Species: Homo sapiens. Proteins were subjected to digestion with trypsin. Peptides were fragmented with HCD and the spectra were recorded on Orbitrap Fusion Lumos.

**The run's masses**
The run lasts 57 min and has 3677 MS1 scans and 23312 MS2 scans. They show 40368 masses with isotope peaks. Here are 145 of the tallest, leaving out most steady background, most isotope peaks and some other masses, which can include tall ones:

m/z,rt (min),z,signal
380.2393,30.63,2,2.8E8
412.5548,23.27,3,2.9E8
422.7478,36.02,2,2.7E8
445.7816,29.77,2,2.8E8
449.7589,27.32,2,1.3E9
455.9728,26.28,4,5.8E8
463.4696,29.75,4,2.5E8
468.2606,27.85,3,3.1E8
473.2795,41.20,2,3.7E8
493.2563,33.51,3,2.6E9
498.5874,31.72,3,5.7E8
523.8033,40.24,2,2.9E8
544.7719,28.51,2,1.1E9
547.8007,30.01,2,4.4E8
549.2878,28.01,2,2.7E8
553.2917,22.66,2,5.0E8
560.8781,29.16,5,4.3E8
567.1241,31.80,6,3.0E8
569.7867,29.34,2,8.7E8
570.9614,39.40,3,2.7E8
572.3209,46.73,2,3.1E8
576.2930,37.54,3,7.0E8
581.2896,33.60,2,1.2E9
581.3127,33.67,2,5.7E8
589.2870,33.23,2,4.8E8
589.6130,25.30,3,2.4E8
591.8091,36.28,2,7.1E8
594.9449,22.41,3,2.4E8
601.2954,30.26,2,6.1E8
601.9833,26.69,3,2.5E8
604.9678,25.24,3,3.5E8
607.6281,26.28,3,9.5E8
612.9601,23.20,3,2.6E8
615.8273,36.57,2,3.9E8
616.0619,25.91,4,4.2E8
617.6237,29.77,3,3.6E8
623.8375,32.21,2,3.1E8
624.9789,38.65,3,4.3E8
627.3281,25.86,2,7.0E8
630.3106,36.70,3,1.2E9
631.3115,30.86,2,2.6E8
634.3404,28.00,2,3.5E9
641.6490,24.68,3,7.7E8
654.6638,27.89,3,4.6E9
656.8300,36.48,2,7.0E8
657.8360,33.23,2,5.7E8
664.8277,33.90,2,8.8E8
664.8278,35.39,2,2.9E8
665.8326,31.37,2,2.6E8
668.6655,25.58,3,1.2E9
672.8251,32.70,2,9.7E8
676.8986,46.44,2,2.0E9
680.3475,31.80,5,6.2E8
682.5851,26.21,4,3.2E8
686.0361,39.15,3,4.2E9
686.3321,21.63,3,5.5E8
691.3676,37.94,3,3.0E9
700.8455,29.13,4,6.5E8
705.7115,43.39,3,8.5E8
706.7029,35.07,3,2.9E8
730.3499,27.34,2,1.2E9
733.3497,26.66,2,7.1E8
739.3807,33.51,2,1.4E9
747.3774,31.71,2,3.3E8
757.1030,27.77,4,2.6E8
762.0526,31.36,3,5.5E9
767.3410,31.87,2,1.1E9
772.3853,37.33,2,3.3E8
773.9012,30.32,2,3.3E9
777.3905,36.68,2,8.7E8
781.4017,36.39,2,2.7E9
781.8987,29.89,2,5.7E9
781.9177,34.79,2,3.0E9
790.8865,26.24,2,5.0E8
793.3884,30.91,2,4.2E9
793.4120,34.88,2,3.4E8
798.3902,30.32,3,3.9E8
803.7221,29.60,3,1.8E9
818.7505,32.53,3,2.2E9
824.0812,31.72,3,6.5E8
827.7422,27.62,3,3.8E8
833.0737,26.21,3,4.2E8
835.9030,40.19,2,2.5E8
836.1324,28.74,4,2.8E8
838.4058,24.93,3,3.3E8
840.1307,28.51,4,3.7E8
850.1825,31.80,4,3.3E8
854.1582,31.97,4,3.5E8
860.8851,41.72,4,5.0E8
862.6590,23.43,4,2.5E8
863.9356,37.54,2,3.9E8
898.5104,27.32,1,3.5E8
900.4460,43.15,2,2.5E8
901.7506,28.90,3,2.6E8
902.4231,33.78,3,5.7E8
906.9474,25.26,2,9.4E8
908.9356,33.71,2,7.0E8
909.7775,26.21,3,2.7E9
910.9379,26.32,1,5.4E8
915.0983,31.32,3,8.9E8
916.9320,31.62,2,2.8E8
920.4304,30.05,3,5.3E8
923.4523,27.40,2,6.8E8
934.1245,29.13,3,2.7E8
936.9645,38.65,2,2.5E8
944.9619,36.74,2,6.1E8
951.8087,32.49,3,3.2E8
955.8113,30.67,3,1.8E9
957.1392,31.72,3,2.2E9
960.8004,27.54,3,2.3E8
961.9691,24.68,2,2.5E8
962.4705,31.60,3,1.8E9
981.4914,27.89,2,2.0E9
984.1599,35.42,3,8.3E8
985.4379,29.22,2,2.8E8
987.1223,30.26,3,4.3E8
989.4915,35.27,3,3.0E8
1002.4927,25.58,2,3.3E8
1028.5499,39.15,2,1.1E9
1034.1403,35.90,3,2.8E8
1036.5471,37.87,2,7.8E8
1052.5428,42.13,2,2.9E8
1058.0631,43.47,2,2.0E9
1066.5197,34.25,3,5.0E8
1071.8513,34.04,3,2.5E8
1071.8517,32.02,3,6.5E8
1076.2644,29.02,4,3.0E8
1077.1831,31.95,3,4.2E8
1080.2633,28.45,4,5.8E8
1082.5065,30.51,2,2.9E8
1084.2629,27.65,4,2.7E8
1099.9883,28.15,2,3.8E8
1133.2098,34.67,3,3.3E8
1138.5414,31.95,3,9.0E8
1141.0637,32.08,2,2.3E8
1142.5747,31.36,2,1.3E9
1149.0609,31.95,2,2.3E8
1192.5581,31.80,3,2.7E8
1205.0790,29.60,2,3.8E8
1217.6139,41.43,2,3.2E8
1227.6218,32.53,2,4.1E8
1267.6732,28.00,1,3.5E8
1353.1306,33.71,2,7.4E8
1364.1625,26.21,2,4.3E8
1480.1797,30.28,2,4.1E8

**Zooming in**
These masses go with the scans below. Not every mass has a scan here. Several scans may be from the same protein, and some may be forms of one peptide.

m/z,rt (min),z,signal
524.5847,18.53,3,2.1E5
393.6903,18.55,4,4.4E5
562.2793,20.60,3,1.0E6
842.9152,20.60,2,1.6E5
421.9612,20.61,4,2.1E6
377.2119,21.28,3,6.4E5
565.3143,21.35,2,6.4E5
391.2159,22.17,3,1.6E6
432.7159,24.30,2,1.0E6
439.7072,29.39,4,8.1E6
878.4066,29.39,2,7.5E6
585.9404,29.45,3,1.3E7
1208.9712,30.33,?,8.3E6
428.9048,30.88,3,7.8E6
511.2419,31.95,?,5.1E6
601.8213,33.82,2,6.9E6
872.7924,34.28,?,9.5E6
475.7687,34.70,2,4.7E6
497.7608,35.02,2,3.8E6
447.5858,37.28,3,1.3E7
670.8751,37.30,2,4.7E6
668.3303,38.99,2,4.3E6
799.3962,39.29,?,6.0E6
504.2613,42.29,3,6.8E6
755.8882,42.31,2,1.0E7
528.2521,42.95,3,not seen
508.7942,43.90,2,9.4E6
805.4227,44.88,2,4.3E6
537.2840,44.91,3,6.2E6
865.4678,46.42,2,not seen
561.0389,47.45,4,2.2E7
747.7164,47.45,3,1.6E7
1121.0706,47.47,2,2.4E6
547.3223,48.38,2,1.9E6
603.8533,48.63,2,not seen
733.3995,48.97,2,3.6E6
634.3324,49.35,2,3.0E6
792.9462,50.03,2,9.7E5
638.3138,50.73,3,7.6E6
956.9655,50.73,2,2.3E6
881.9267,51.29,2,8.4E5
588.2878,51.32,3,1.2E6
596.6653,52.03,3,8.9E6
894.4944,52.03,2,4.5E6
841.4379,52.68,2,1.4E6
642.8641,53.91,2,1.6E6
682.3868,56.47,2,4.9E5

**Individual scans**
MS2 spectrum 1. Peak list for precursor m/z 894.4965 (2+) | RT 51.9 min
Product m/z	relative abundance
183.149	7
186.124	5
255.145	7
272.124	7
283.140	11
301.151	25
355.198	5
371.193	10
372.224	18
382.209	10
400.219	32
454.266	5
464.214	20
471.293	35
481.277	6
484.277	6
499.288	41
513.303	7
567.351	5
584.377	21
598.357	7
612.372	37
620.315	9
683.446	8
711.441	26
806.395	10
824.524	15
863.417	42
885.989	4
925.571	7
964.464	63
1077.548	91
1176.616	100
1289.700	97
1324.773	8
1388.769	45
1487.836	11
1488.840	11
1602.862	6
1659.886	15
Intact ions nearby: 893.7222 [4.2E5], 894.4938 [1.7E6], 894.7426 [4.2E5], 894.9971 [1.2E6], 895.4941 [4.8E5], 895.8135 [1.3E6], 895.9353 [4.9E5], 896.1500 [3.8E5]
Proposed peptides:
1) KGDVVIVLTGWRPGSGF 99%
Peak identities:
* 186.124 = b2
* 272.124 = int. GDV
* 283.140 = b3-H2O
* 301.151 = b3
* 371.193 = int. GDVV
* 372.224 = a4
* 382.209 = b4-H2O
* 400.219 = b4
* 464.214 = y5
* 471.293 = a5
* 481.277 = b5-H2O
* 499.288 = b5
* 584.377 = a6
* 612.372 = b6
* 620.315 = y6
* 683.446 = a7
* 711.441 = b7
* 806.395 = y7
* 824.524 = b8
* 863.417 = y8
* 885.989 = precursor-NH3++
* 925.571 = b9
* 964.464 = y9
* 1077.548 = y10
* 1176.616 = y11
* 1289.700 = y12
* 1324.773 = b12
* 1388.769 = y13
* 1487.836 = y14
* 1488.840 = y14 13C
* 1602.862 = y15
* 1659.886 = y16

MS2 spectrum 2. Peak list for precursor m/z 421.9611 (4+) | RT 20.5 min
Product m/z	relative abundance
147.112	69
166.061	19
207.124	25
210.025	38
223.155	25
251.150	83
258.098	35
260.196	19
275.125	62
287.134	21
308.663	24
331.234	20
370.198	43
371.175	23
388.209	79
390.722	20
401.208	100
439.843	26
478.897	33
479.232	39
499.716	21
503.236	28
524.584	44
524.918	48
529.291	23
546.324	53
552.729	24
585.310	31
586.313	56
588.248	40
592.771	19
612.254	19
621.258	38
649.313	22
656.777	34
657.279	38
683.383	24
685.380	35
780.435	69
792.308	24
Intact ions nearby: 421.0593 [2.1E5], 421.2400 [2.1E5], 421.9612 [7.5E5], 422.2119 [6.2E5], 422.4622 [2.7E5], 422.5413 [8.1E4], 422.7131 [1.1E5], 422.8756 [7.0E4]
Proposed peptides:
1) IHHLDEC(+57.02)PHSQALK 99%
Peak identities:
* 147.112 = y1
* 223.155 = a2
* 251.150 = b2
* 260.196 = y2
* 275.125 = int. HH
* 287.134 = int. SQA
* 308.663 = b5++
* 331.234 = y3
* 370.198 = b3-H2O
* 388.209 = b3
* 390.722 = y7++
* 478.897 = y12+++
* 479.232 = y12+++ 13C
* 503.236 = int. HHLD
* 524.584 = y13+++
* 524.918 = y13+++ 13C
* 546.324 = y5
* 592.771 = y10++
* 649.313 = y11++
* 683.383 = y6
* 780.435 = y7

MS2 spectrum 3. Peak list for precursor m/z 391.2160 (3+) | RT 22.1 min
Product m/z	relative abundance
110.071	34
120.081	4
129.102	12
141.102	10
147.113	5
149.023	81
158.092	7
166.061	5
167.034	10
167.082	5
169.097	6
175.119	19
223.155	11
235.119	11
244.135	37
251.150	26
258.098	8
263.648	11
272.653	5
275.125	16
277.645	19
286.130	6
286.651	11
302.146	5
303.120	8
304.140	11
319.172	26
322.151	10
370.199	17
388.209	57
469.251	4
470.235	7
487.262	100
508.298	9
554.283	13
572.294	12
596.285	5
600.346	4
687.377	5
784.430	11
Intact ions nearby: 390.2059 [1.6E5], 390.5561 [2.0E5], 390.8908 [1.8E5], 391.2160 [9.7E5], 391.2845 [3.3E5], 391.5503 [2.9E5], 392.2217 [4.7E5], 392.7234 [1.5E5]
Proposed peptides:
1) IHHPSLPASGR 99%
Peak identities:
* 110.071 = H immonium
* 141.102 = int. PA-CO
* 158.092 = y1-NH3
* 169.097 = int. PA
* 175.119 = y1
* 223.155 = a2
* 235.119 = int. HP
* 244.135 = y5++
* 251.150 = b2
* 275.125 = int. HH
* 277.645 = b5-H2O++
* 286.651 = b5++
* 302.146 = y3-NH3
* 304.140 = int. HPS-H2O
* 319.172 = y3
* 322.151 = int. HPS
* 370.199 = b3-H2O
* 388.209 = b3
* 469.251 = y5-H2O
* 470.235 = y5-NH3
* 487.262 = y5
* 554.283 = b5-H2O
* 572.294 = b5
* 600.346 = y6
* 687.377 = y7
* 784.430 = y8

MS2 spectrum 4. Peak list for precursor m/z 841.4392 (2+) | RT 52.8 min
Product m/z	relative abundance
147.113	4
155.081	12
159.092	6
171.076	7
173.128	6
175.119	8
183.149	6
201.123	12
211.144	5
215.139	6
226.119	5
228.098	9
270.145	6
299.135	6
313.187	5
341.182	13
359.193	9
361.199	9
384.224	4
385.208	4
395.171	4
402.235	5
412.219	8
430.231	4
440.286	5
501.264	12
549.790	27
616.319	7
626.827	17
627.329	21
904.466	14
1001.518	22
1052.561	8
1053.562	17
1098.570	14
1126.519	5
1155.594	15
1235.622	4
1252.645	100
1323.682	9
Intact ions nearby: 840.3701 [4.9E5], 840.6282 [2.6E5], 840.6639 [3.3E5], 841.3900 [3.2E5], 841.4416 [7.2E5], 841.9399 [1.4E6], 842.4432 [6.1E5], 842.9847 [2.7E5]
Proposed peptides:
1) ASSLAPGPPPFGLEWR 99%
Peak identities:
* 155.081 = int. PG
* 159.092 = W immonium
* 173.128 = int. SL-CO
* 175.119 = y1
* 201.123 = int. SL
* 226.119 = int. APG
* 228.098 = b3-H2O
* 341.182 = b4-H2O
* 359.193 = b4
* 361.199 = y2
* 402.235 = a5
* 412.219 = b5-H2O
* 430.231 = b5
* 501.264 = y8++
* 549.790 = y9++
* 626.827 = y11++
* 627.329 = y11++ 13C
* 904.466 = y7
* 1001.518 = y8
* 1098.570 = y9
* 1155.594 = y10
* 1235.622 = y11-NH3
* 1252.645 = y11
* 1323.682 = y12

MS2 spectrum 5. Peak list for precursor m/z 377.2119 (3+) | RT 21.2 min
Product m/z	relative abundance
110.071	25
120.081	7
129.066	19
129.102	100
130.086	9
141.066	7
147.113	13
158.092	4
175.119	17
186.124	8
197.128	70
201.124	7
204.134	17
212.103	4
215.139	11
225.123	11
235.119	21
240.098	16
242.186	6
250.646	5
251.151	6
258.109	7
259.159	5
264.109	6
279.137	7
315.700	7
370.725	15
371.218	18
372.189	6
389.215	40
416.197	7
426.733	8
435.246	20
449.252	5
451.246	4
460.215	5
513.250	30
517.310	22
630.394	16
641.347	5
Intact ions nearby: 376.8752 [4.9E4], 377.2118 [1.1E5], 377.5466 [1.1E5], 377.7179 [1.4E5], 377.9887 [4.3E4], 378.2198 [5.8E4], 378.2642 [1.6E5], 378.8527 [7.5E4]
Proposed peptides:
1) EIIQEKQNK 98%
Peak identities:
* 129.102 = y1-H2O
* 130.086 = y1-NH3
* 147.113 = y1
* 215.139 = a2
* 225.123 = b2-H2O
* 250.646 = y4-NH3++
* 259.159 = y4++
* 372.189 = y3-NH3
* 389.215 = y3
* 426.733 = b7-NH3++
* 435.246 = b7++
* 517.310 = y4

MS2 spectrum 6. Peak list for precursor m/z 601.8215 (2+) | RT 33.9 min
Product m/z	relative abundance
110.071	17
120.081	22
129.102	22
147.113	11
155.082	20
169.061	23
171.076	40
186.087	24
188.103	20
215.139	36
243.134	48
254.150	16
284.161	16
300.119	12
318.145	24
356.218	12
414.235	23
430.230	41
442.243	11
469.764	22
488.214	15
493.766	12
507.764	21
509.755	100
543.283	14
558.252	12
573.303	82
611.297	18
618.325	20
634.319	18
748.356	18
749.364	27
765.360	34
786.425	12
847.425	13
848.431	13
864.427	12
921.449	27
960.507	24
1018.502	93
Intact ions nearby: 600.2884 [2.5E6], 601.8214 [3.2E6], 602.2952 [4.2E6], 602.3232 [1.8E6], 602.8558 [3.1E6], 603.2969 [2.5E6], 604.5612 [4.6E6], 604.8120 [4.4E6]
Proposed peptides:
1) LELVHHGPMAV 99%
Peak identities:
* 110.071 = H immonium
* 215.139 = a2
* 243.134 = b2
* 356.218 = b3
* 442.243 = b8++
* 507.764 = b9++
* 543.283 = b10++
* 611.297 = y6
* 748.356 = y7
* 786.425 = b7
* 847.425 = y8
* 848.431 = y8 13C
* 960.507 = y9

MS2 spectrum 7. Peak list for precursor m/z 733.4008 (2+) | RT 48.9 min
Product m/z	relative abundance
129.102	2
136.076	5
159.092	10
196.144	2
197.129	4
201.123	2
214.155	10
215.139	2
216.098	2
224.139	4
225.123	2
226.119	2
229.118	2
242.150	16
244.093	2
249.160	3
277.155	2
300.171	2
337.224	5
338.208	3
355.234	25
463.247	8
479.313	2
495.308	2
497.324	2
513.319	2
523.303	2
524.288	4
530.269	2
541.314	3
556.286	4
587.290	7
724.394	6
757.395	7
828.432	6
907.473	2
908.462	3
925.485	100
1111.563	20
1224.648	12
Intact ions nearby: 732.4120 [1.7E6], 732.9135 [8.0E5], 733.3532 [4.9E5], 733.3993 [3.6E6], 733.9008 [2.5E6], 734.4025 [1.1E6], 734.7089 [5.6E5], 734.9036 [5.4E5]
Proposed peptides:
1) QLLWPAGLGGPGGSR 99%
Peak identities:
* 159.092 = W immonium
* 214.155 = a2
* 224.139 = b2-H2O
* 225.123 = b2-NH3
* 226.119 = int. PAG
* 242.150 = b2
* 300.171 = int. LW
* 337.224 = b3-H2O
* 338.208 = b3-NH3
* 355.234 = b3
* 463.247 = y11++
* 513.319 = a4
* 523.303 = b4-H2O
* 524.288 = b4-NH3
* 530.269 = y6
* 541.314 = b4
* 556.286 = y12++
* 587.290 = y7
* 724.394 = precursor-H2O++
* 757.395 = y9
* 828.432 = y10
* 907.473 = y11-H2O
* 908.462 = y11-NH3
* 925.485 = y11
* 1111.563 = y12
* 1224.648 = y13

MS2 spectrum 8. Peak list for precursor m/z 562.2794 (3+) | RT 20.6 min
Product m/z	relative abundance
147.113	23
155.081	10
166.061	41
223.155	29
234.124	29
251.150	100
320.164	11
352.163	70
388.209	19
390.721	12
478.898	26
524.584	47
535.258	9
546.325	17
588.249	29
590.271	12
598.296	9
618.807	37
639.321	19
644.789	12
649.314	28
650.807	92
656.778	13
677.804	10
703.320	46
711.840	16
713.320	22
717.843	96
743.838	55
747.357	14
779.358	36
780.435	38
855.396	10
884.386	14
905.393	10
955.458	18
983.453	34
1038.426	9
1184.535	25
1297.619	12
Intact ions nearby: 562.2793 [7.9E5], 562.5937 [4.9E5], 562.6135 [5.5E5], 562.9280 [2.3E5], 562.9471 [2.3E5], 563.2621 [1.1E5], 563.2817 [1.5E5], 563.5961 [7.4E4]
The same neutral mass as scan 2, at another charge and at about the same time. The peaks in common include scan 2's b3, y1, y5, y7, y7++, y11++, y12+++ and y13+++.
Proposed peptides:
1) IHHLDEC(+57.02)PHSQALK 99%
Peak identities:
* 147.113 = y1
* 223.155 = a2
* 251.150 = b2
* 388.209 = b3
* 390.721 = y7++
* 478.898 = y12+++
* 524.584 = y13+++
* 535.258 = y9++
* 546.325 = y5
* 649.314 = y11++
* 677.804 = b11++
* 713.320 = b12++
* 717.843 = y12++
* 780.435 = y7
* 905.393 = b7
* 1184.535 = y10
* 1297.619 = y11

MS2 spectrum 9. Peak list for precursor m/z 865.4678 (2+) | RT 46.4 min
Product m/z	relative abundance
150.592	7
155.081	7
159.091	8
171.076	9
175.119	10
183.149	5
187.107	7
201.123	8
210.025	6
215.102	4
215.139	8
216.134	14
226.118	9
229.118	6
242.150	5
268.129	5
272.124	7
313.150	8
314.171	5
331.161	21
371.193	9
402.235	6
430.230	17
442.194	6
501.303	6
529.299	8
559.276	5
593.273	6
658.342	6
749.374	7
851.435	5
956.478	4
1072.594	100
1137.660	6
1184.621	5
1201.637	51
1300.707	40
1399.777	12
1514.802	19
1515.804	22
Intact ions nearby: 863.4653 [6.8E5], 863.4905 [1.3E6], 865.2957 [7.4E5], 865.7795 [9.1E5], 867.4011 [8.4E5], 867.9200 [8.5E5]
Proposed peptides:
1) SKDVVEPLLRPQWY 99%
Peak identities:
* 159.091 = W immonium
* 187.107 = int. DV-CO
* 201.123 = int. VE-CO
* 215.102 = int. DV
* 216.134 = b2
* 226.118 = int. PQ
* 229.118 = int. VE
* 313.150 = b3-H2O
* 314.171 = int. DVV
* 331.161 = b3
* 402.235 = a4
* 430.230 = b4
* 501.303 = a5
* 529.299 = b5
* 593.273 = y4
* 658.342 = b6
* 749.374 = y5
* 1072.594 = y8
* 1137.660 = b10
* 1184.621 = y9-NH3
* 1201.637 = y9
* 1300.707 = y10
* 1399.777 = y11
* 1514.802 = y12
* 1515.804 = y12 13C

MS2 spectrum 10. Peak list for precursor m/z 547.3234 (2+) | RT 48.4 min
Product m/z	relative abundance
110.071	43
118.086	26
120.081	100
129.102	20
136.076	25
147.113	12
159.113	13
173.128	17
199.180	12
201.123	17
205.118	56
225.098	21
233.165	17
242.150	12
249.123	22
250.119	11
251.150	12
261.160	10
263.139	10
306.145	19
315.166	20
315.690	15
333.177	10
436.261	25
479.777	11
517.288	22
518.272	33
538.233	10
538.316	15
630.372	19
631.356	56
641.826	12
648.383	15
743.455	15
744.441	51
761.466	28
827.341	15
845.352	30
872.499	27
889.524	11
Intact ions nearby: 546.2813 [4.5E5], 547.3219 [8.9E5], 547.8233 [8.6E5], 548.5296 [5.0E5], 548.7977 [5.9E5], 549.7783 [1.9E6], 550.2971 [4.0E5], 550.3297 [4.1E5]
Proposed peptides:
1) QGVLHLLQSV 80%
Peak identities:
* 110.071 = H immonium
* 118.086 = y1
* 205.118 = y2
* 242.150 = int. LQ
* 251.150 = int. LH
* 315.166 = y3-H2O
* 315.690 = b6-H2O++
* 333.177 = y3
* 436.261 = b8-H2O++
* 479.777 = b9-H2O++
* 517.288 = b5-H2O
* 518.272 = b5-NH3
* 538.316 = precursor-H2O++
* 630.372 = b6-H2O
* 631.356 = b6-NH3
* 648.383 = b6
* 743.455 = b7-H2O
* 744.441 = b7-NH3
* 761.466 = b7
* 872.499 = b8-NH3
* 889.524 = b8

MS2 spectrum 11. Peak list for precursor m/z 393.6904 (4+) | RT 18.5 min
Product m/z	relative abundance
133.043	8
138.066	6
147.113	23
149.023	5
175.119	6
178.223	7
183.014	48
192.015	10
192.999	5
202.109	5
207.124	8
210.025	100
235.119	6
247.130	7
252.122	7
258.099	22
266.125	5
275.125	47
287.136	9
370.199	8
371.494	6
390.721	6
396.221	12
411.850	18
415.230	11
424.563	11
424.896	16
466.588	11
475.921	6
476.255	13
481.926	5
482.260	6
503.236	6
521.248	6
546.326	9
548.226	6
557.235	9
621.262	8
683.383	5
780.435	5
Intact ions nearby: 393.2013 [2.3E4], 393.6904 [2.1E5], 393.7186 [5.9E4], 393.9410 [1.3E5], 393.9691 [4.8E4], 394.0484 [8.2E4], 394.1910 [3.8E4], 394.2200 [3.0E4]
Against scan 2, this peptide measures about 113.08 Da lighter. The peaks in common include that scan's y1, y5, y6, y7 and y7++. Shifted by that mass, divided by the ion's charge: that scan's b3 to 275.125 (b2 here), b5++ to 252.122 (b4++ here).
Proposed peptides:
1) HHLDEC(+57.02)PHSQALK 99%
Peak identities:
* 133.043 = C(cam) immonium
* 138.066 = b2++
* 147.113 = y1
* 247.130 = a2
* 252.122 = b4++
* 275.125 = b2
* 287.136 = int. SQA
* 370.199 = b3-H2O
* 390.721 = y7++
* 503.236 = b4
* 521.248 = int. PHSQA
* 546.326 = y5
* 548.226 = b9-H2O++
* 557.235 = b9++
* 621.262 = b10++
* 683.383 = y6
* 780.435 = y7

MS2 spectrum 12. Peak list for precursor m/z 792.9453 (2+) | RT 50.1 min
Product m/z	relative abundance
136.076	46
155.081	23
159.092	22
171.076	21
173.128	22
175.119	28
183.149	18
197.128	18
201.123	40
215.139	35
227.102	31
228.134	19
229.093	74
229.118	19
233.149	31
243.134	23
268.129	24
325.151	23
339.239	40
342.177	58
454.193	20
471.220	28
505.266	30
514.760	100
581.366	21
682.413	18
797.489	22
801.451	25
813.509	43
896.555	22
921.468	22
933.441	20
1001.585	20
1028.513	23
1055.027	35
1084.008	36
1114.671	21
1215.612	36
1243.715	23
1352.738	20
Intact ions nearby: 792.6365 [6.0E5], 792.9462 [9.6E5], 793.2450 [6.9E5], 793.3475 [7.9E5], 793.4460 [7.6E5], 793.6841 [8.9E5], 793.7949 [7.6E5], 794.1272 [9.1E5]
Proposed peptides:
1) NNLELSTPLKIETI 90%
Peak identities:
* 215.139 = y2-H2O
* 229.093 = b2
* 233.149 = y2
* 325.151 = b3-NH3
* 339.239 = int. PLK
* 342.177 = b3
* 454.193 = b4-NH3
* 471.220 = b4
* 581.366 = int. PLKIE
* 682.413 = int. PLKIET
* 813.509 = y7
* 1001.585 = y9
* 1114.671 = y10
* 1243.715 = y11
* 1352.738 = b12

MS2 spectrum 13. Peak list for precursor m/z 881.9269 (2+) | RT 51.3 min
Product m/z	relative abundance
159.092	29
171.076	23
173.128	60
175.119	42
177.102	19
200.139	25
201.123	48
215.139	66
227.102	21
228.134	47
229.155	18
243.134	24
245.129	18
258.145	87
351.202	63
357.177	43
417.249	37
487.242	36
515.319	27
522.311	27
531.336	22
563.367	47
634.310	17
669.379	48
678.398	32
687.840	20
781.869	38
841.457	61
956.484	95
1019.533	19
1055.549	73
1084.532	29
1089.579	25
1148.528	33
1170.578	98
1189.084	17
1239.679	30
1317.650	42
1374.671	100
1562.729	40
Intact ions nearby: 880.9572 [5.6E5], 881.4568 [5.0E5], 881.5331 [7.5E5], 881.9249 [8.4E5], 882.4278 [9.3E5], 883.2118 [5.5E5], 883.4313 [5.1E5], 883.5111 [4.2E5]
Proposed peptides:
1) SLGMGFDVDYDFLKR 99%
Peak identities:
* 173.128 = a2
* 175.119 = y1
* 201.123 = b2
* 258.145 = b3
* 563.367 = y4
* 678.398 = y5
* 687.840 = y11++
* 781.869 = y13++
* 841.457 = y6
* 956.484 = y7
* 1055.549 = y8
* 1170.578 = y9
* 1317.650 = y10
* 1374.671 = y11
* 1562.729 = y13

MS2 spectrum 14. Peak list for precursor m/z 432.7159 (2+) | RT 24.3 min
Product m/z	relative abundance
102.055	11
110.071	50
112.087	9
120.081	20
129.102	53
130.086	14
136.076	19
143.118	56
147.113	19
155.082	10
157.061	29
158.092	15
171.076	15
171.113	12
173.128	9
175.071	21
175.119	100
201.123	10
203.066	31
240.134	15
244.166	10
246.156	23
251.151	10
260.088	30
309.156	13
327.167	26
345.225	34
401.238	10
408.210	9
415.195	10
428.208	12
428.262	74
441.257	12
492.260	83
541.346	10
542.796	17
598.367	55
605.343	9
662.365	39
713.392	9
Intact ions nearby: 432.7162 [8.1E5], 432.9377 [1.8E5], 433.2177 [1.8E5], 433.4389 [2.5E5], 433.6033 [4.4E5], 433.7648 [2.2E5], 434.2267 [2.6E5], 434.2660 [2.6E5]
Proposed peptides:
1) SDGIM(+15.99)VAR 99%
Peak identities:
* 112.087 = R-NH3 immonium
* 158.092 = y1-NH3
* 175.071 = a2
* 175.119 = y1
* 203.066 = b2
* 246.156 = y2
* 260.088 = b3
* 345.225 = y3
* 428.262 = y4-CH4SO
* 492.260 = y4
* 541.346 = y5-CH4SO
* 598.367 = y6-CH4SO
* 605.343 = y5
* 662.365 = y6
* 713.392 = y7-CH4SO

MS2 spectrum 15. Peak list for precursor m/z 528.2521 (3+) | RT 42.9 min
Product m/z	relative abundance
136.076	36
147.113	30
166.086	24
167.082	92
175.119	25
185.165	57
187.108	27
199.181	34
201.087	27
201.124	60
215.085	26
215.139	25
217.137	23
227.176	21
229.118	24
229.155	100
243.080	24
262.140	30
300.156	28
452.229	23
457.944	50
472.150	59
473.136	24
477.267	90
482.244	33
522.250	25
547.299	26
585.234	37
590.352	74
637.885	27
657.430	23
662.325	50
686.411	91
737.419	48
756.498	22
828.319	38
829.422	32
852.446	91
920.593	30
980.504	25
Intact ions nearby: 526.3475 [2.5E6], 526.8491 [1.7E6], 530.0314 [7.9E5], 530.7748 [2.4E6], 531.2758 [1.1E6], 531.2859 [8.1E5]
Proposed peptides:
1) QMDDLQDFLSKDK 99%
Peak identities:
* 147.113 = y1
* 187.108 = y3-NH3++
* 201.124 = int. LS
* 229.118 = int. DL
* 243.080 = b2-NH3
* 262.140 = y2
* 472.150 = b4-H2O
* 473.136 = b4-NH3
* 477.267 = y4
* 482.244 = y8-NH3++
* 522.250 = precursor-H2O+++
* 547.299 = y9++
* 585.234 = b5-H2O
* 590.352 = y5
* 662.325 = y11++
* 737.419 = y6
* 828.319 = b7-H2O
* 852.446 = y7
* 980.504 = y8

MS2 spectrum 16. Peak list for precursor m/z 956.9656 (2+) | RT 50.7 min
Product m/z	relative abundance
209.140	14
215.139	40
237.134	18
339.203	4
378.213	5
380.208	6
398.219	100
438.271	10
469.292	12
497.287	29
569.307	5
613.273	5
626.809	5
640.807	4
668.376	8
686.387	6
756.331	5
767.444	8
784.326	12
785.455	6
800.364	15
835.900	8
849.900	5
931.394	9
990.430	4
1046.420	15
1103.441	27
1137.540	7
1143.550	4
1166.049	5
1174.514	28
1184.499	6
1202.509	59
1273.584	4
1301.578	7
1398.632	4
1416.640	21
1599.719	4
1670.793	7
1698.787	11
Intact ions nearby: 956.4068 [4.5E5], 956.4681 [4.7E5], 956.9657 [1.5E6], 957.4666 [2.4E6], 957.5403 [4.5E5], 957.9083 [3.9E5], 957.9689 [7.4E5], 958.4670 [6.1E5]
Proposed peptides:
1) FLHVPDTFEGHFDGVPV 90%
Peak identities:
* 209.140 = int. HV-CO
* 215.139 = y2
* 237.134 = int. HV
* 380.208 = b3-H2O
* 398.219 = b3
* 469.292 = a4
* 497.287 = b4
* 640.807 = b11++
* 800.364 = b14++
* 849.900 = b15++
* 1143.550 = b10
* 1301.578 = y12-H2O
* 1398.632 = y13-H2O
* 1416.640 = y13
* 1599.719 = b14
* 1670.793 = a15
* 1698.787 = b15

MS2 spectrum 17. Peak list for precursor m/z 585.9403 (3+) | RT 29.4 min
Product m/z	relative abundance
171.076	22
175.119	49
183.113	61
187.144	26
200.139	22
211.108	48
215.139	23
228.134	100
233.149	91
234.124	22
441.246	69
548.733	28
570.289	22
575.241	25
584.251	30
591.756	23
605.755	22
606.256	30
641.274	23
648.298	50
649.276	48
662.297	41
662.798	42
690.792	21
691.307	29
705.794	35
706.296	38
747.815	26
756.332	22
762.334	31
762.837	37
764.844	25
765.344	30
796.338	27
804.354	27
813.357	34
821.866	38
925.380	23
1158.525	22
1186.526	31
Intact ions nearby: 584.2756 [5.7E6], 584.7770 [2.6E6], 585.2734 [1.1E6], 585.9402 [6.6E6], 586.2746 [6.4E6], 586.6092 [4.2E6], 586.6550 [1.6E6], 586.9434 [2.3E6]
Proposed peptides:
1) LNFSHGTHEYHAETI 90%
Peak identities:
* 200.139 = a2
* 211.108 = b2-NH3
* 215.139 = y2-H2O
* 228.134 = b2
* 233.149 = y2
* 570.289 = y5
* 662.297 = b11++
* 662.798 = b11++ 13C
* 691.307 = y12++
* 762.334 = b13++
* 762.837 = b13++ 13C
* 764.844 = y13++
* 765.344 = y13++ 13C
* 804.354 = b14-NH3++
* 813.357 = y14-NH3++
* 821.866 = y14++
* 1158.525 = a10
* 1186.526 = b10

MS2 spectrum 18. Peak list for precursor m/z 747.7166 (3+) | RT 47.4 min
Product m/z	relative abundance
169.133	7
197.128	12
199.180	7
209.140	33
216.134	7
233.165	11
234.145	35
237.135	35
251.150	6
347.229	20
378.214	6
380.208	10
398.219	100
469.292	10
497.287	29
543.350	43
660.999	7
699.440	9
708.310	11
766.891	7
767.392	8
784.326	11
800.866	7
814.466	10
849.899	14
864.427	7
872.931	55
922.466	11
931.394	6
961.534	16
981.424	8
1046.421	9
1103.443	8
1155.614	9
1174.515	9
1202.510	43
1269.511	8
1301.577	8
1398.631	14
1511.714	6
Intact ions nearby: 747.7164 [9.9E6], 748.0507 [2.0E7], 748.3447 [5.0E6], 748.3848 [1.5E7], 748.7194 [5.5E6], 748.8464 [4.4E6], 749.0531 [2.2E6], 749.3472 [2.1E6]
Relative to scan 16, this peptide measures about 328.21 Da heavier. Recurring here: that scan's b3, b4 and b15++. Shifted by that mass: scan 16's y2 to 543.350 (y5 here).
Proposed peptides:
1) FLHVPDTFEGHFDGVPVISK 99%
Peak identities:
* 169.133 = int. VP-CO
* 197.128 = int. VP
* 209.140 = int. HV-CO
* 216.134 = y2-H2O
* 233.165 = a2
* 234.145 = y2
* 237.135 = int. HV
* 251.150 = int. LH
* 347.229 = y3
* 380.208 = b3-H2O
* 398.219 = b3
* 469.292 = a4
* 497.287 = b4
* 543.350 = y5
* 660.999 = y18+++
* 699.440 = y7
* 766.891 = y14++
* 767.392 = y14++ 13C
* 814.466 = y8
* 849.899 = b15++
* 872.931 = y16++
* 922.466 = y17++
* 961.534 = y9
* 1155.614 = y11

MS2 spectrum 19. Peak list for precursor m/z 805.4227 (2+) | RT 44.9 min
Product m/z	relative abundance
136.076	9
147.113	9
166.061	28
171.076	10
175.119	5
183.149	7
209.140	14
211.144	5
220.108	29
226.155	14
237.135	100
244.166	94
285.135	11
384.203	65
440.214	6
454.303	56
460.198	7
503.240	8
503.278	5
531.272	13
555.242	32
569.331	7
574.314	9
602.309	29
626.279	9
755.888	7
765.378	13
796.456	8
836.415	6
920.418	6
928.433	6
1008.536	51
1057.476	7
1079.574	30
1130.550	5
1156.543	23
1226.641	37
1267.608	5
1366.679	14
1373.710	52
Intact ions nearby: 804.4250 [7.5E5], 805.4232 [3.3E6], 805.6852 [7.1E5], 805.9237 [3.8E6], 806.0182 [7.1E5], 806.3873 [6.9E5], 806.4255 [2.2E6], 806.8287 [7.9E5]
Proposed peptides:
1) VHFFAPDNLDPIPK 99%
Peak identities:
* 147.113 = y1
* 183.149 = int. PI-CO
* 209.140 = a2
* 211.144 = int. PI
* 226.155 = y2-H2O
* 237.135 = b2
* 244.166 = y2
* 285.135 = int. HF
* 384.203 = b3
* 440.214 = int. PDNL
* 454.303 = y4
* 503.240 = int. HFFA
* 503.278 = a4
* 531.272 = b4
* 555.242 = int. PDNLD
* 569.331 = y5
* 574.314 = a5
* 602.309 = b5
* 755.888 = y13++
* 796.456 = y7
* 928.433 = b8
* 1008.536 = y9
* 1079.574 = y10
* 1156.543 = b10
* 1226.641 = y11
* 1366.679 = b12
* 1373.710 = y12

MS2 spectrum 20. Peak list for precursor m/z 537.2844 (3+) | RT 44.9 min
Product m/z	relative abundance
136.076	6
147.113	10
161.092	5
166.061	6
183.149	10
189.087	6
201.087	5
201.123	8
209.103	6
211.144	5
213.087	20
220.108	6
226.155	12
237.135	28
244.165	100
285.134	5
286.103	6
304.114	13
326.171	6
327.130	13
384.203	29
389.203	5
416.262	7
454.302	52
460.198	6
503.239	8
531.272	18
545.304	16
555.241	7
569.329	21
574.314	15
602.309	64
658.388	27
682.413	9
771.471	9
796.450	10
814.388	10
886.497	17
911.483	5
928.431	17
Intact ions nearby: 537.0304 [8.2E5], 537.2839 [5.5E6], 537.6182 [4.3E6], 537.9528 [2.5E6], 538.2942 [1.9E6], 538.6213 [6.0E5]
Same neutral mass as scan 19, at another charge and at about the same time. Shared peaks include scan 19's b4, b5, b8, y1, y2, y4, y5 and y7.
Proposed peptides:
1) VHFFAPDNLDPIPK 99%
Peak identities:
* 147.113 = y1
* 183.149 = int. PI-CO
* 211.144 = int. PI
* 213.087 = int. PD
* 226.155 = y2-H2O
* 237.135 = b2
* 244.165 = y2
* 285.134 = int. HF
* 326.171 = int. LDP
* 327.130 = int. PDN
* 384.203 = b3
* 454.302 = y4
* 503.239 = int. HFFA
* 531.272 = b4
* 555.241 = int. PDNLD
* 569.329 = y5
* 574.314 = a5
* 602.309 = b5
* 682.413 = y6
* 796.450 = y7
* 814.388 = b7
* 911.483 = y8
* 928.431 = b8

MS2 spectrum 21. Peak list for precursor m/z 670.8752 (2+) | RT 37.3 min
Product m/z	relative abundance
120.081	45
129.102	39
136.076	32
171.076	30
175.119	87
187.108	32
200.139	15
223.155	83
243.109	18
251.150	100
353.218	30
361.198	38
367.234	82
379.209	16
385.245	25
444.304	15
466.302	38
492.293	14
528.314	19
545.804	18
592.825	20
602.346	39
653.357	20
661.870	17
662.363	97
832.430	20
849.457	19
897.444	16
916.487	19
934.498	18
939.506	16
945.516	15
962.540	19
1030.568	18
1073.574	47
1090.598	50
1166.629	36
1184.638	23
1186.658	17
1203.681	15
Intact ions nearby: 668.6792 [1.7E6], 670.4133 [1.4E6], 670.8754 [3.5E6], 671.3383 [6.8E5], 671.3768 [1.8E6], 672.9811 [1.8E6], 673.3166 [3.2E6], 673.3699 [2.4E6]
Proposed peptides:
1) HLQLFEELRR 99%
Peak identities:
* 120.081 = F immonium
* 175.119 = y1
* 223.155 = a2
* 251.150 = b2
* 361.198 = b3-H2O
* 379.209 = b3
* 444.304 = y3
* 492.293 = b4
* 545.804 = y8++
* 602.346 = y9++
* 661.870 = precursor-H2O++
* 662.363 = precursor-NH3++
* 832.430 = y6-NH3
* 849.457 = y6
* 897.444 = b7
* 945.516 = y7-NH3
* 962.540 = y7
* 1073.574 = y8-NH3
* 1090.598 = y8
* 1166.629 = b9
* 1186.658 = y9-NH3
* 1203.681 = y9

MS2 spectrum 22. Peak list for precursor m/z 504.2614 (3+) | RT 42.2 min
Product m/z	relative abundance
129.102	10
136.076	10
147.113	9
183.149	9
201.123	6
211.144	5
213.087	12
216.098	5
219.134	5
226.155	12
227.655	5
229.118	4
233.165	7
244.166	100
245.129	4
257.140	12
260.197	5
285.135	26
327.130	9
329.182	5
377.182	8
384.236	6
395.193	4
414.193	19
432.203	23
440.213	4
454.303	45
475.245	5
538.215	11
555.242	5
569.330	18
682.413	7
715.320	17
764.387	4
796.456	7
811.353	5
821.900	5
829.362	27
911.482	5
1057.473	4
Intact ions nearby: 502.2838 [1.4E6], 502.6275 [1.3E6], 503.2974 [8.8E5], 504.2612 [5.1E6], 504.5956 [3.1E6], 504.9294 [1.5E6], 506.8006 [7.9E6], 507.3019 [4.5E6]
Compared with scan 19, the neutral mass is about 99.07 Da lighter. The peaks in common include that scan's y1, y2, y4, y5 and y7. Moved by the same mass: scan 19's b3 to 285.135 (b2 here), b4 to 432.203 (b3 here), b8 to 829.362 (b7 here), b10 to 1057.473 (b9 here).
Proposed peptides:
1) HFFAPDNLDPIPK 99%
Peak identities:
* 129.102 = y1-H2O
* 147.113 = y1
* 183.149 = int. PI-CO
* 201.123 = int. LD-CO
* 211.144 = int. PI
* 213.087 = int. PD
* 226.155 = y2-H2O
* 227.655 = y4++
* 229.118 = int. LD
* 244.166 = y2
* 257.140 = a2
* 285.135 = b2
* 327.130 = int. PDN
* 414.193 = b3-H2O
* 432.203 = b3
* 440.213 = int. PDNL
* 454.303 = y4
* 555.242 = int. PDNLD
* 569.330 = y5
* 682.413 = y6
* 715.320 = b6
* 796.456 = y7
* 811.353 = b7-H2O
* 829.362 = b7
* 911.482 = y8
* 1057.473 = b9

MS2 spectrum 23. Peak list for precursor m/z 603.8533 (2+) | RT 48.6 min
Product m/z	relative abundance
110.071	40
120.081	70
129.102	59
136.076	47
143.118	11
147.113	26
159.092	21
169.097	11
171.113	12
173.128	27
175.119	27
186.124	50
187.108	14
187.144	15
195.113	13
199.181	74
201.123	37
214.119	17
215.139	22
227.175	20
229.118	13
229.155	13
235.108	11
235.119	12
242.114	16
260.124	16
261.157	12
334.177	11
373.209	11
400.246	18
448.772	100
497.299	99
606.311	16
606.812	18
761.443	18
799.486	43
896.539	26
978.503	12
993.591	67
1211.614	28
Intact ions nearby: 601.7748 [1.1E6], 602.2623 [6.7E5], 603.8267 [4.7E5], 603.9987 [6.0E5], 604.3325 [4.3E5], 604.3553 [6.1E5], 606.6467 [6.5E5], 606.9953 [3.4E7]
Proposed peptides:
1) NVPPPFLGLPR 75%
Peak identities:
* 120.081 = F immonium
* 143.118 = int. LG-CO
* 171.113 = int. LG
* 175.119 = y1
* 186.124 = a2
* 195.113 = int. PP
* 214.119 = b2
* 400.246 = y7++
* 448.772 = y8++
* 497.299 = y9++
* 799.486 = y7
* 896.539 = y8
* 993.591 = y9

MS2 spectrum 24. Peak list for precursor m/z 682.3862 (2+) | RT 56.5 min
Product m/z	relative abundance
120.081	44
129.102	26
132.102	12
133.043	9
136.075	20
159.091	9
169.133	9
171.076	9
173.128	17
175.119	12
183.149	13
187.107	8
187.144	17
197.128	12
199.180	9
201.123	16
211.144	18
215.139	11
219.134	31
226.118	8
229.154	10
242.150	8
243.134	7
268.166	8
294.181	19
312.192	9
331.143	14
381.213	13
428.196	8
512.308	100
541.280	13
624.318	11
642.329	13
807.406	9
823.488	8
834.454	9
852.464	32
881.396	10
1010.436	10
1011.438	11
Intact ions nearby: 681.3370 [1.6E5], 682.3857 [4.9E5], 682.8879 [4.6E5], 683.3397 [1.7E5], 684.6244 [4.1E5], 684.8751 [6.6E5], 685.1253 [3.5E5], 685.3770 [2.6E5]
Proposed peptides:
1) IGC(+57.02)PLTPLPPVSI 99%
Peak identities:
* 132.102 = y1
* 133.043 = C(cam) immonium
* 169.133 = int. PV-CO
* 183.149 = int. PL-CO
* 187.107 = int. VS
* 187.144 = int. LT-CO
* 197.128 = int. PV
* 201.123 = y2-H2O
* 211.144 = int. PL
* 215.139 = int. LT
* 219.134 = y2
* 294.181 = int. PPV
* 312.192 = int. PLT
* 331.143 = b3
* 381.213 = int. PPVS
* 428.196 = b4
* 512.308 = y5
* 541.280 = b5
* 624.318 = b6-H2O
* 642.329 = b6
* 823.488 = y8
* 834.454 = b8-H2O
* 852.464 = b8

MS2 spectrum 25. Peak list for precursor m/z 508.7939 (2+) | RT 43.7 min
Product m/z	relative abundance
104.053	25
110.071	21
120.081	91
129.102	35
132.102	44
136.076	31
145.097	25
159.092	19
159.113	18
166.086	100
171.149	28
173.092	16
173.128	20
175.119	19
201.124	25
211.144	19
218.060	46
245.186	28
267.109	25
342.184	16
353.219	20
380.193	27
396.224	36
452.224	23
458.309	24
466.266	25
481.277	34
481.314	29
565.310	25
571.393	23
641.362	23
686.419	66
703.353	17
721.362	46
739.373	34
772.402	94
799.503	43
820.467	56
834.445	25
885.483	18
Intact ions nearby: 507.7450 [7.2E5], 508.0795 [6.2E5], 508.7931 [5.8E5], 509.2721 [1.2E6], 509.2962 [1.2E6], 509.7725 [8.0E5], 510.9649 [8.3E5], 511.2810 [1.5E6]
Proposed peptides:
1) TSNKPLMII 55%
Peak identities:
* 104.053 = M immonium
* 132.102 = y1
* 245.186 = y2
* 641.362 = b6
* 772.402 = b7
* 885.483 = b8

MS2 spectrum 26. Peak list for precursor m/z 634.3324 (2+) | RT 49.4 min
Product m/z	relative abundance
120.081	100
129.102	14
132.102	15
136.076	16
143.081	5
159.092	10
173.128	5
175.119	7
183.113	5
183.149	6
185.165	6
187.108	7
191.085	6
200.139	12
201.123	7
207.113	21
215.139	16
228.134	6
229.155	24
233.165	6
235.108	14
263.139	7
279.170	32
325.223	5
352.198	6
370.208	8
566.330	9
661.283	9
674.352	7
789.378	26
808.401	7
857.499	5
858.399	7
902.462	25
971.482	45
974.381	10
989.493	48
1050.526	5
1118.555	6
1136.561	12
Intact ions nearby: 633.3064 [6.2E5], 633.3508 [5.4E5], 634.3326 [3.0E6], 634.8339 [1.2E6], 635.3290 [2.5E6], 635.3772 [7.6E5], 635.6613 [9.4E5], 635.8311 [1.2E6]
Proposed peptides:
1) KPVEGYDISFL 99%
Peak identities:
* 120.081 = F immonium
* 132.102 = y1
* 136.076 = Y immonium
* 173.128 = int. IS-CO
* 183.113 = int. IS-H2O
* 201.123 = int. IS
* 207.113 = int. SF-CO
* 235.108 = int. SF
* 279.170 = y2
* 325.223 = b3
* 661.283 = int. PVEGYD
* 674.352 = b6
* 789.378 = b7
* 902.462 = b8
* 971.482 = b9-H2O
* 989.493 = b9
* 1118.555 = b10-H2O
* 1136.561 = b10

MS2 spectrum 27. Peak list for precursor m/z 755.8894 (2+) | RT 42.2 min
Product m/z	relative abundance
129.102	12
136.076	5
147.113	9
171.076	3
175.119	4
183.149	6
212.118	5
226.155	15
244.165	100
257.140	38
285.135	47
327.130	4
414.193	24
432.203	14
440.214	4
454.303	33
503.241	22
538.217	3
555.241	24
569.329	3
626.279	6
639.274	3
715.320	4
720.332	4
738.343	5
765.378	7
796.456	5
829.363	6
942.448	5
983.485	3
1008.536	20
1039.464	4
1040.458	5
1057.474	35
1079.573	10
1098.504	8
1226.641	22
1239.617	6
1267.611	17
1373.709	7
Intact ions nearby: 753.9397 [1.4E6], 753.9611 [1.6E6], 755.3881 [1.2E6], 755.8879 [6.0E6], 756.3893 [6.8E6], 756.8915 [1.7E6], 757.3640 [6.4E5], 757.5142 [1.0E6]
Same neutral mass as scan 22, in a different charge state and at about the same time. The peaks in common include that scan's b6, b7, b9, y1, y2, y4, y5 and y7.
Proposed peptides:
1) HFFAPDNLDPIPK 99%
Peak identities:
* 129.102 = y1-H2O
* 147.113 = y1
* 226.155 = y2-H2O
* 244.165 = y2
* 257.140 = a2
* 285.135 = b2
* 327.130 = int. PDN
* 414.193 = b3-H2O
* 432.203 = b3
* 440.214 = int. PDNL
* 454.303 = y4
* 503.241 = b4
* 555.241 = int. PDNLD
* 569.329 = y5
* 715.320 = b6
* 796.456 = y7
* 829.363 = b7
* 942.448 = b8
* 1008.536 = y9
* 1039.464 = b9-H2O
* 1057.474 = b9
* 1079.573 = y10
* 1226.641 = y11
* 1239.617 = a11
* 1267.611 = b11
* 1373.709 = y12

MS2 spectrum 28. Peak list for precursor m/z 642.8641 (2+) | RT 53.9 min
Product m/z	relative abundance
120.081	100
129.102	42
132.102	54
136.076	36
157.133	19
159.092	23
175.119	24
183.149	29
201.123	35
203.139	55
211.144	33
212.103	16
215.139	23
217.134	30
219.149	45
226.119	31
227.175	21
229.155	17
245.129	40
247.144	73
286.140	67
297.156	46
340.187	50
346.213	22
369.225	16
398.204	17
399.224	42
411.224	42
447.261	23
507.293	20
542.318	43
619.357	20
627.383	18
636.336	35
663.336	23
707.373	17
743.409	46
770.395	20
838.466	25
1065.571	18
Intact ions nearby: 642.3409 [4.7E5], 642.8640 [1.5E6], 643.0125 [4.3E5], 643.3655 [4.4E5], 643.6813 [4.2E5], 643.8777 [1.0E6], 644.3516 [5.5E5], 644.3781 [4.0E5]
Proposed peptides:
1) VFVTPQAPLEAI 99%
Peak identities:
* 120.081 = F immonium
* 132.102 = y1
* 203.139 = y2
* 219.149 = a2
* 247.144 = b2
* 297.156 = int. PQA
* 340.187 = int. PLE
* 346.213 = b3
* 398.204 = int. TPQA
* 411.224 = int. APLE
* 447.261 = b4
* 507.293 = int. PQAPL
* 542.318 = y5
* 636.336 = int. PQAPLE
* 743.409 = b7
* 838.466 = y8
* 1065.571 = b10-NH3

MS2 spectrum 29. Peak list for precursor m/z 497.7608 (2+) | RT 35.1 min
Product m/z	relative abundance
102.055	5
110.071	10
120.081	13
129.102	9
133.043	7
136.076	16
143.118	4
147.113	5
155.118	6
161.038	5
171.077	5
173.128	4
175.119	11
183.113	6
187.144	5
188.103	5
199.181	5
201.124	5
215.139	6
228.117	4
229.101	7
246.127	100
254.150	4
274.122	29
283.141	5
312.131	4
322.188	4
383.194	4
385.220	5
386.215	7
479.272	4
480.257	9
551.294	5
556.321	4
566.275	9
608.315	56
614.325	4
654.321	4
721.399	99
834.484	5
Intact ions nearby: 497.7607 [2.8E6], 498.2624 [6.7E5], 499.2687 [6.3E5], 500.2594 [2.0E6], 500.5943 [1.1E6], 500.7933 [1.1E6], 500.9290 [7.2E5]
Proposed peptides:
1) C(+57.02)IIGTQFR 99%
Peak identities:
* 120.081 = F immonium
* 133.043 = a1
* 175.119 = y1
* 246.127 = a2
* 274.122 = b2
* 322.188 = y2
* 551.294 = y4
* 608.315 = y5
* 721.399 = y6
* 834.484 = y7

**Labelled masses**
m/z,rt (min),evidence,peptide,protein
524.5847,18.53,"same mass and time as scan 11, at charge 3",HHLDEC(+57.02)PHSQALK,AGR2
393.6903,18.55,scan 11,HHLDEC(+57.02)PHSQALK,AGR2
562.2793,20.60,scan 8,IHHLDEC(+57.02)PHSQALK,AGR2
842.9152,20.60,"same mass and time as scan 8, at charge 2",IHHLDEC(+57.02)PHSQALK,AGR2
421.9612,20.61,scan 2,IHHLDEC(+57.02)PHSQALK,AGR2
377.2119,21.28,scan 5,EIIQEKQNK,PROS1
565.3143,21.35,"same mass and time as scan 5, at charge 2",EIIQEKQNK,PROS1
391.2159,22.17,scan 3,IHHPSLPASGR,TAPBP
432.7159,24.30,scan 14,SDGIM(+15.99)VAR,PKM (or a close relative)
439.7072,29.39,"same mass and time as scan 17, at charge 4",LNFSHGTHEYHAETI,PKM
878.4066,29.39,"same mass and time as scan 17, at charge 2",LNFSHGTHEYHAETI,PKM
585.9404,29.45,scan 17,LNFSHGTHEYHAETI,PKM
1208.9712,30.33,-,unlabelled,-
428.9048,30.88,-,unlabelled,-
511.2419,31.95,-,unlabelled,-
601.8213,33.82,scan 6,LELVHHGPMAV,CTSC
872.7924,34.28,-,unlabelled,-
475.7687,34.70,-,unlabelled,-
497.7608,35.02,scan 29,C(+57.02)IIGTQFR,MPO
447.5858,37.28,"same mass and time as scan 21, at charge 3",HLQLFEELRR,PKM
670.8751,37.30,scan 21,HLQLFEELRR,PKM
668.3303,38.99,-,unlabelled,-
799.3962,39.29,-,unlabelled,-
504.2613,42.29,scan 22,HFFAPDNLDPIPK,ITIH2
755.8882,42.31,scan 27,HFFAPDNLDPIPK,ITIH2
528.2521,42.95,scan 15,QMDDLQDFLSKDK,ITIH2
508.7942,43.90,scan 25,TSNKPLMII (uncertain),"AGR2, if the peptide is right"
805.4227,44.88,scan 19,VHFFAPDNLDPIPK,ITIH2
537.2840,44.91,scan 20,VHFFAPDNLDPIPK,ITIH2
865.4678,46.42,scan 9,SKDVVEPLLRPQWY,VARS1
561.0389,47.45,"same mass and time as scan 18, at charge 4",FLHVPDTFEGHFDGVPVISK,ITIH2
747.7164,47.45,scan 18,FLHVPDTFEGHFDGVPVISK,ITIH2
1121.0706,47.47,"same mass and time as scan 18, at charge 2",FLHVPDTFEGHFDGVPVISK,ITIH2
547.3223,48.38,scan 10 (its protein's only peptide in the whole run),QGVLHLLQSV (uncertain),"MYO1E, if the peptide is right (rests on one peptide)"
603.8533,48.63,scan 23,NVPPPFLGLPR (uncertain),"VARS1, if the peptide is right"
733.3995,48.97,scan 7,QLLWPAGLGGPGGSR,VARS1
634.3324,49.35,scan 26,KPVEGYDISFL,ARPC4
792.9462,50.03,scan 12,NNLELSTPLKIETI,PROS1
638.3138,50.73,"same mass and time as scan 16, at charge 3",FLHVPDTFEGHFDGVPV,ITIH2
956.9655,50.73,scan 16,FLHVPDTFEGHFDGVPV,ITIH2
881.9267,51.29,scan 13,SLGMGFDVDYDFLKR,ITIH2
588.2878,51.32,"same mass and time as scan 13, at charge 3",SLGMGFDVDYDFLKR,ITIH2
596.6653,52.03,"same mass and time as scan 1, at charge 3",KGDVVIVLTGWRPGSGF,PKM
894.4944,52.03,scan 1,KGDVVIVLTGWRPGSGF,PKM
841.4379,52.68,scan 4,ASSLAPGPPPFGLEWR,TAPBP
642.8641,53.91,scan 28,VFVTPQAPLEAI,RNF213
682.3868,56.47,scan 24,IGC(+57.02)PLTPLPPVSI,RAB3GAP1

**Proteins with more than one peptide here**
- Scans 1, 14, 17 and 21: 4 peptides of Pyruvate kinase PKM (PKM, P14618). These scans cover residues 74-88, 287-294, 391-400 and 505-521 of its 531 residues. 1 of the peptides could also come from a close relative.
- Scans 2, 8 and 11: 2 peptides of Anterior gradient protein 2 homolog (AGR2, O95994). These scans cover residues 75-88 of its 175 residues. Scan 25 may belong here too.
- Scans 3 and 4: 2 peptides of Tapasin (TAPBP, O15533). These scans cover residues 192-207 and 384-394 of its 448 residues.
- Scans 5 and 12: 2 peptides of Vitamin K-dependent protein S (PROS1, P07225). These scans cover residues 465-473 and 582-595 of its 676 residues.
- Scans 7 and 9: 2 peptides of Valine--tRNA ligase (VARS1, P26640). These scans cover residues 77-91 and 666-679 of its 1264 residues. Scan 23 may belong here too.
- Scans 13, 15, 16, 18, 19, 20, 22 and 27: 6 peptides of Inter-alpha-trypsin inhibitor heavy chain H2 (ITIH2, P19823). These scans cover residues 223-242, 296-309, 450-464 and 561-573 of its 946 residues.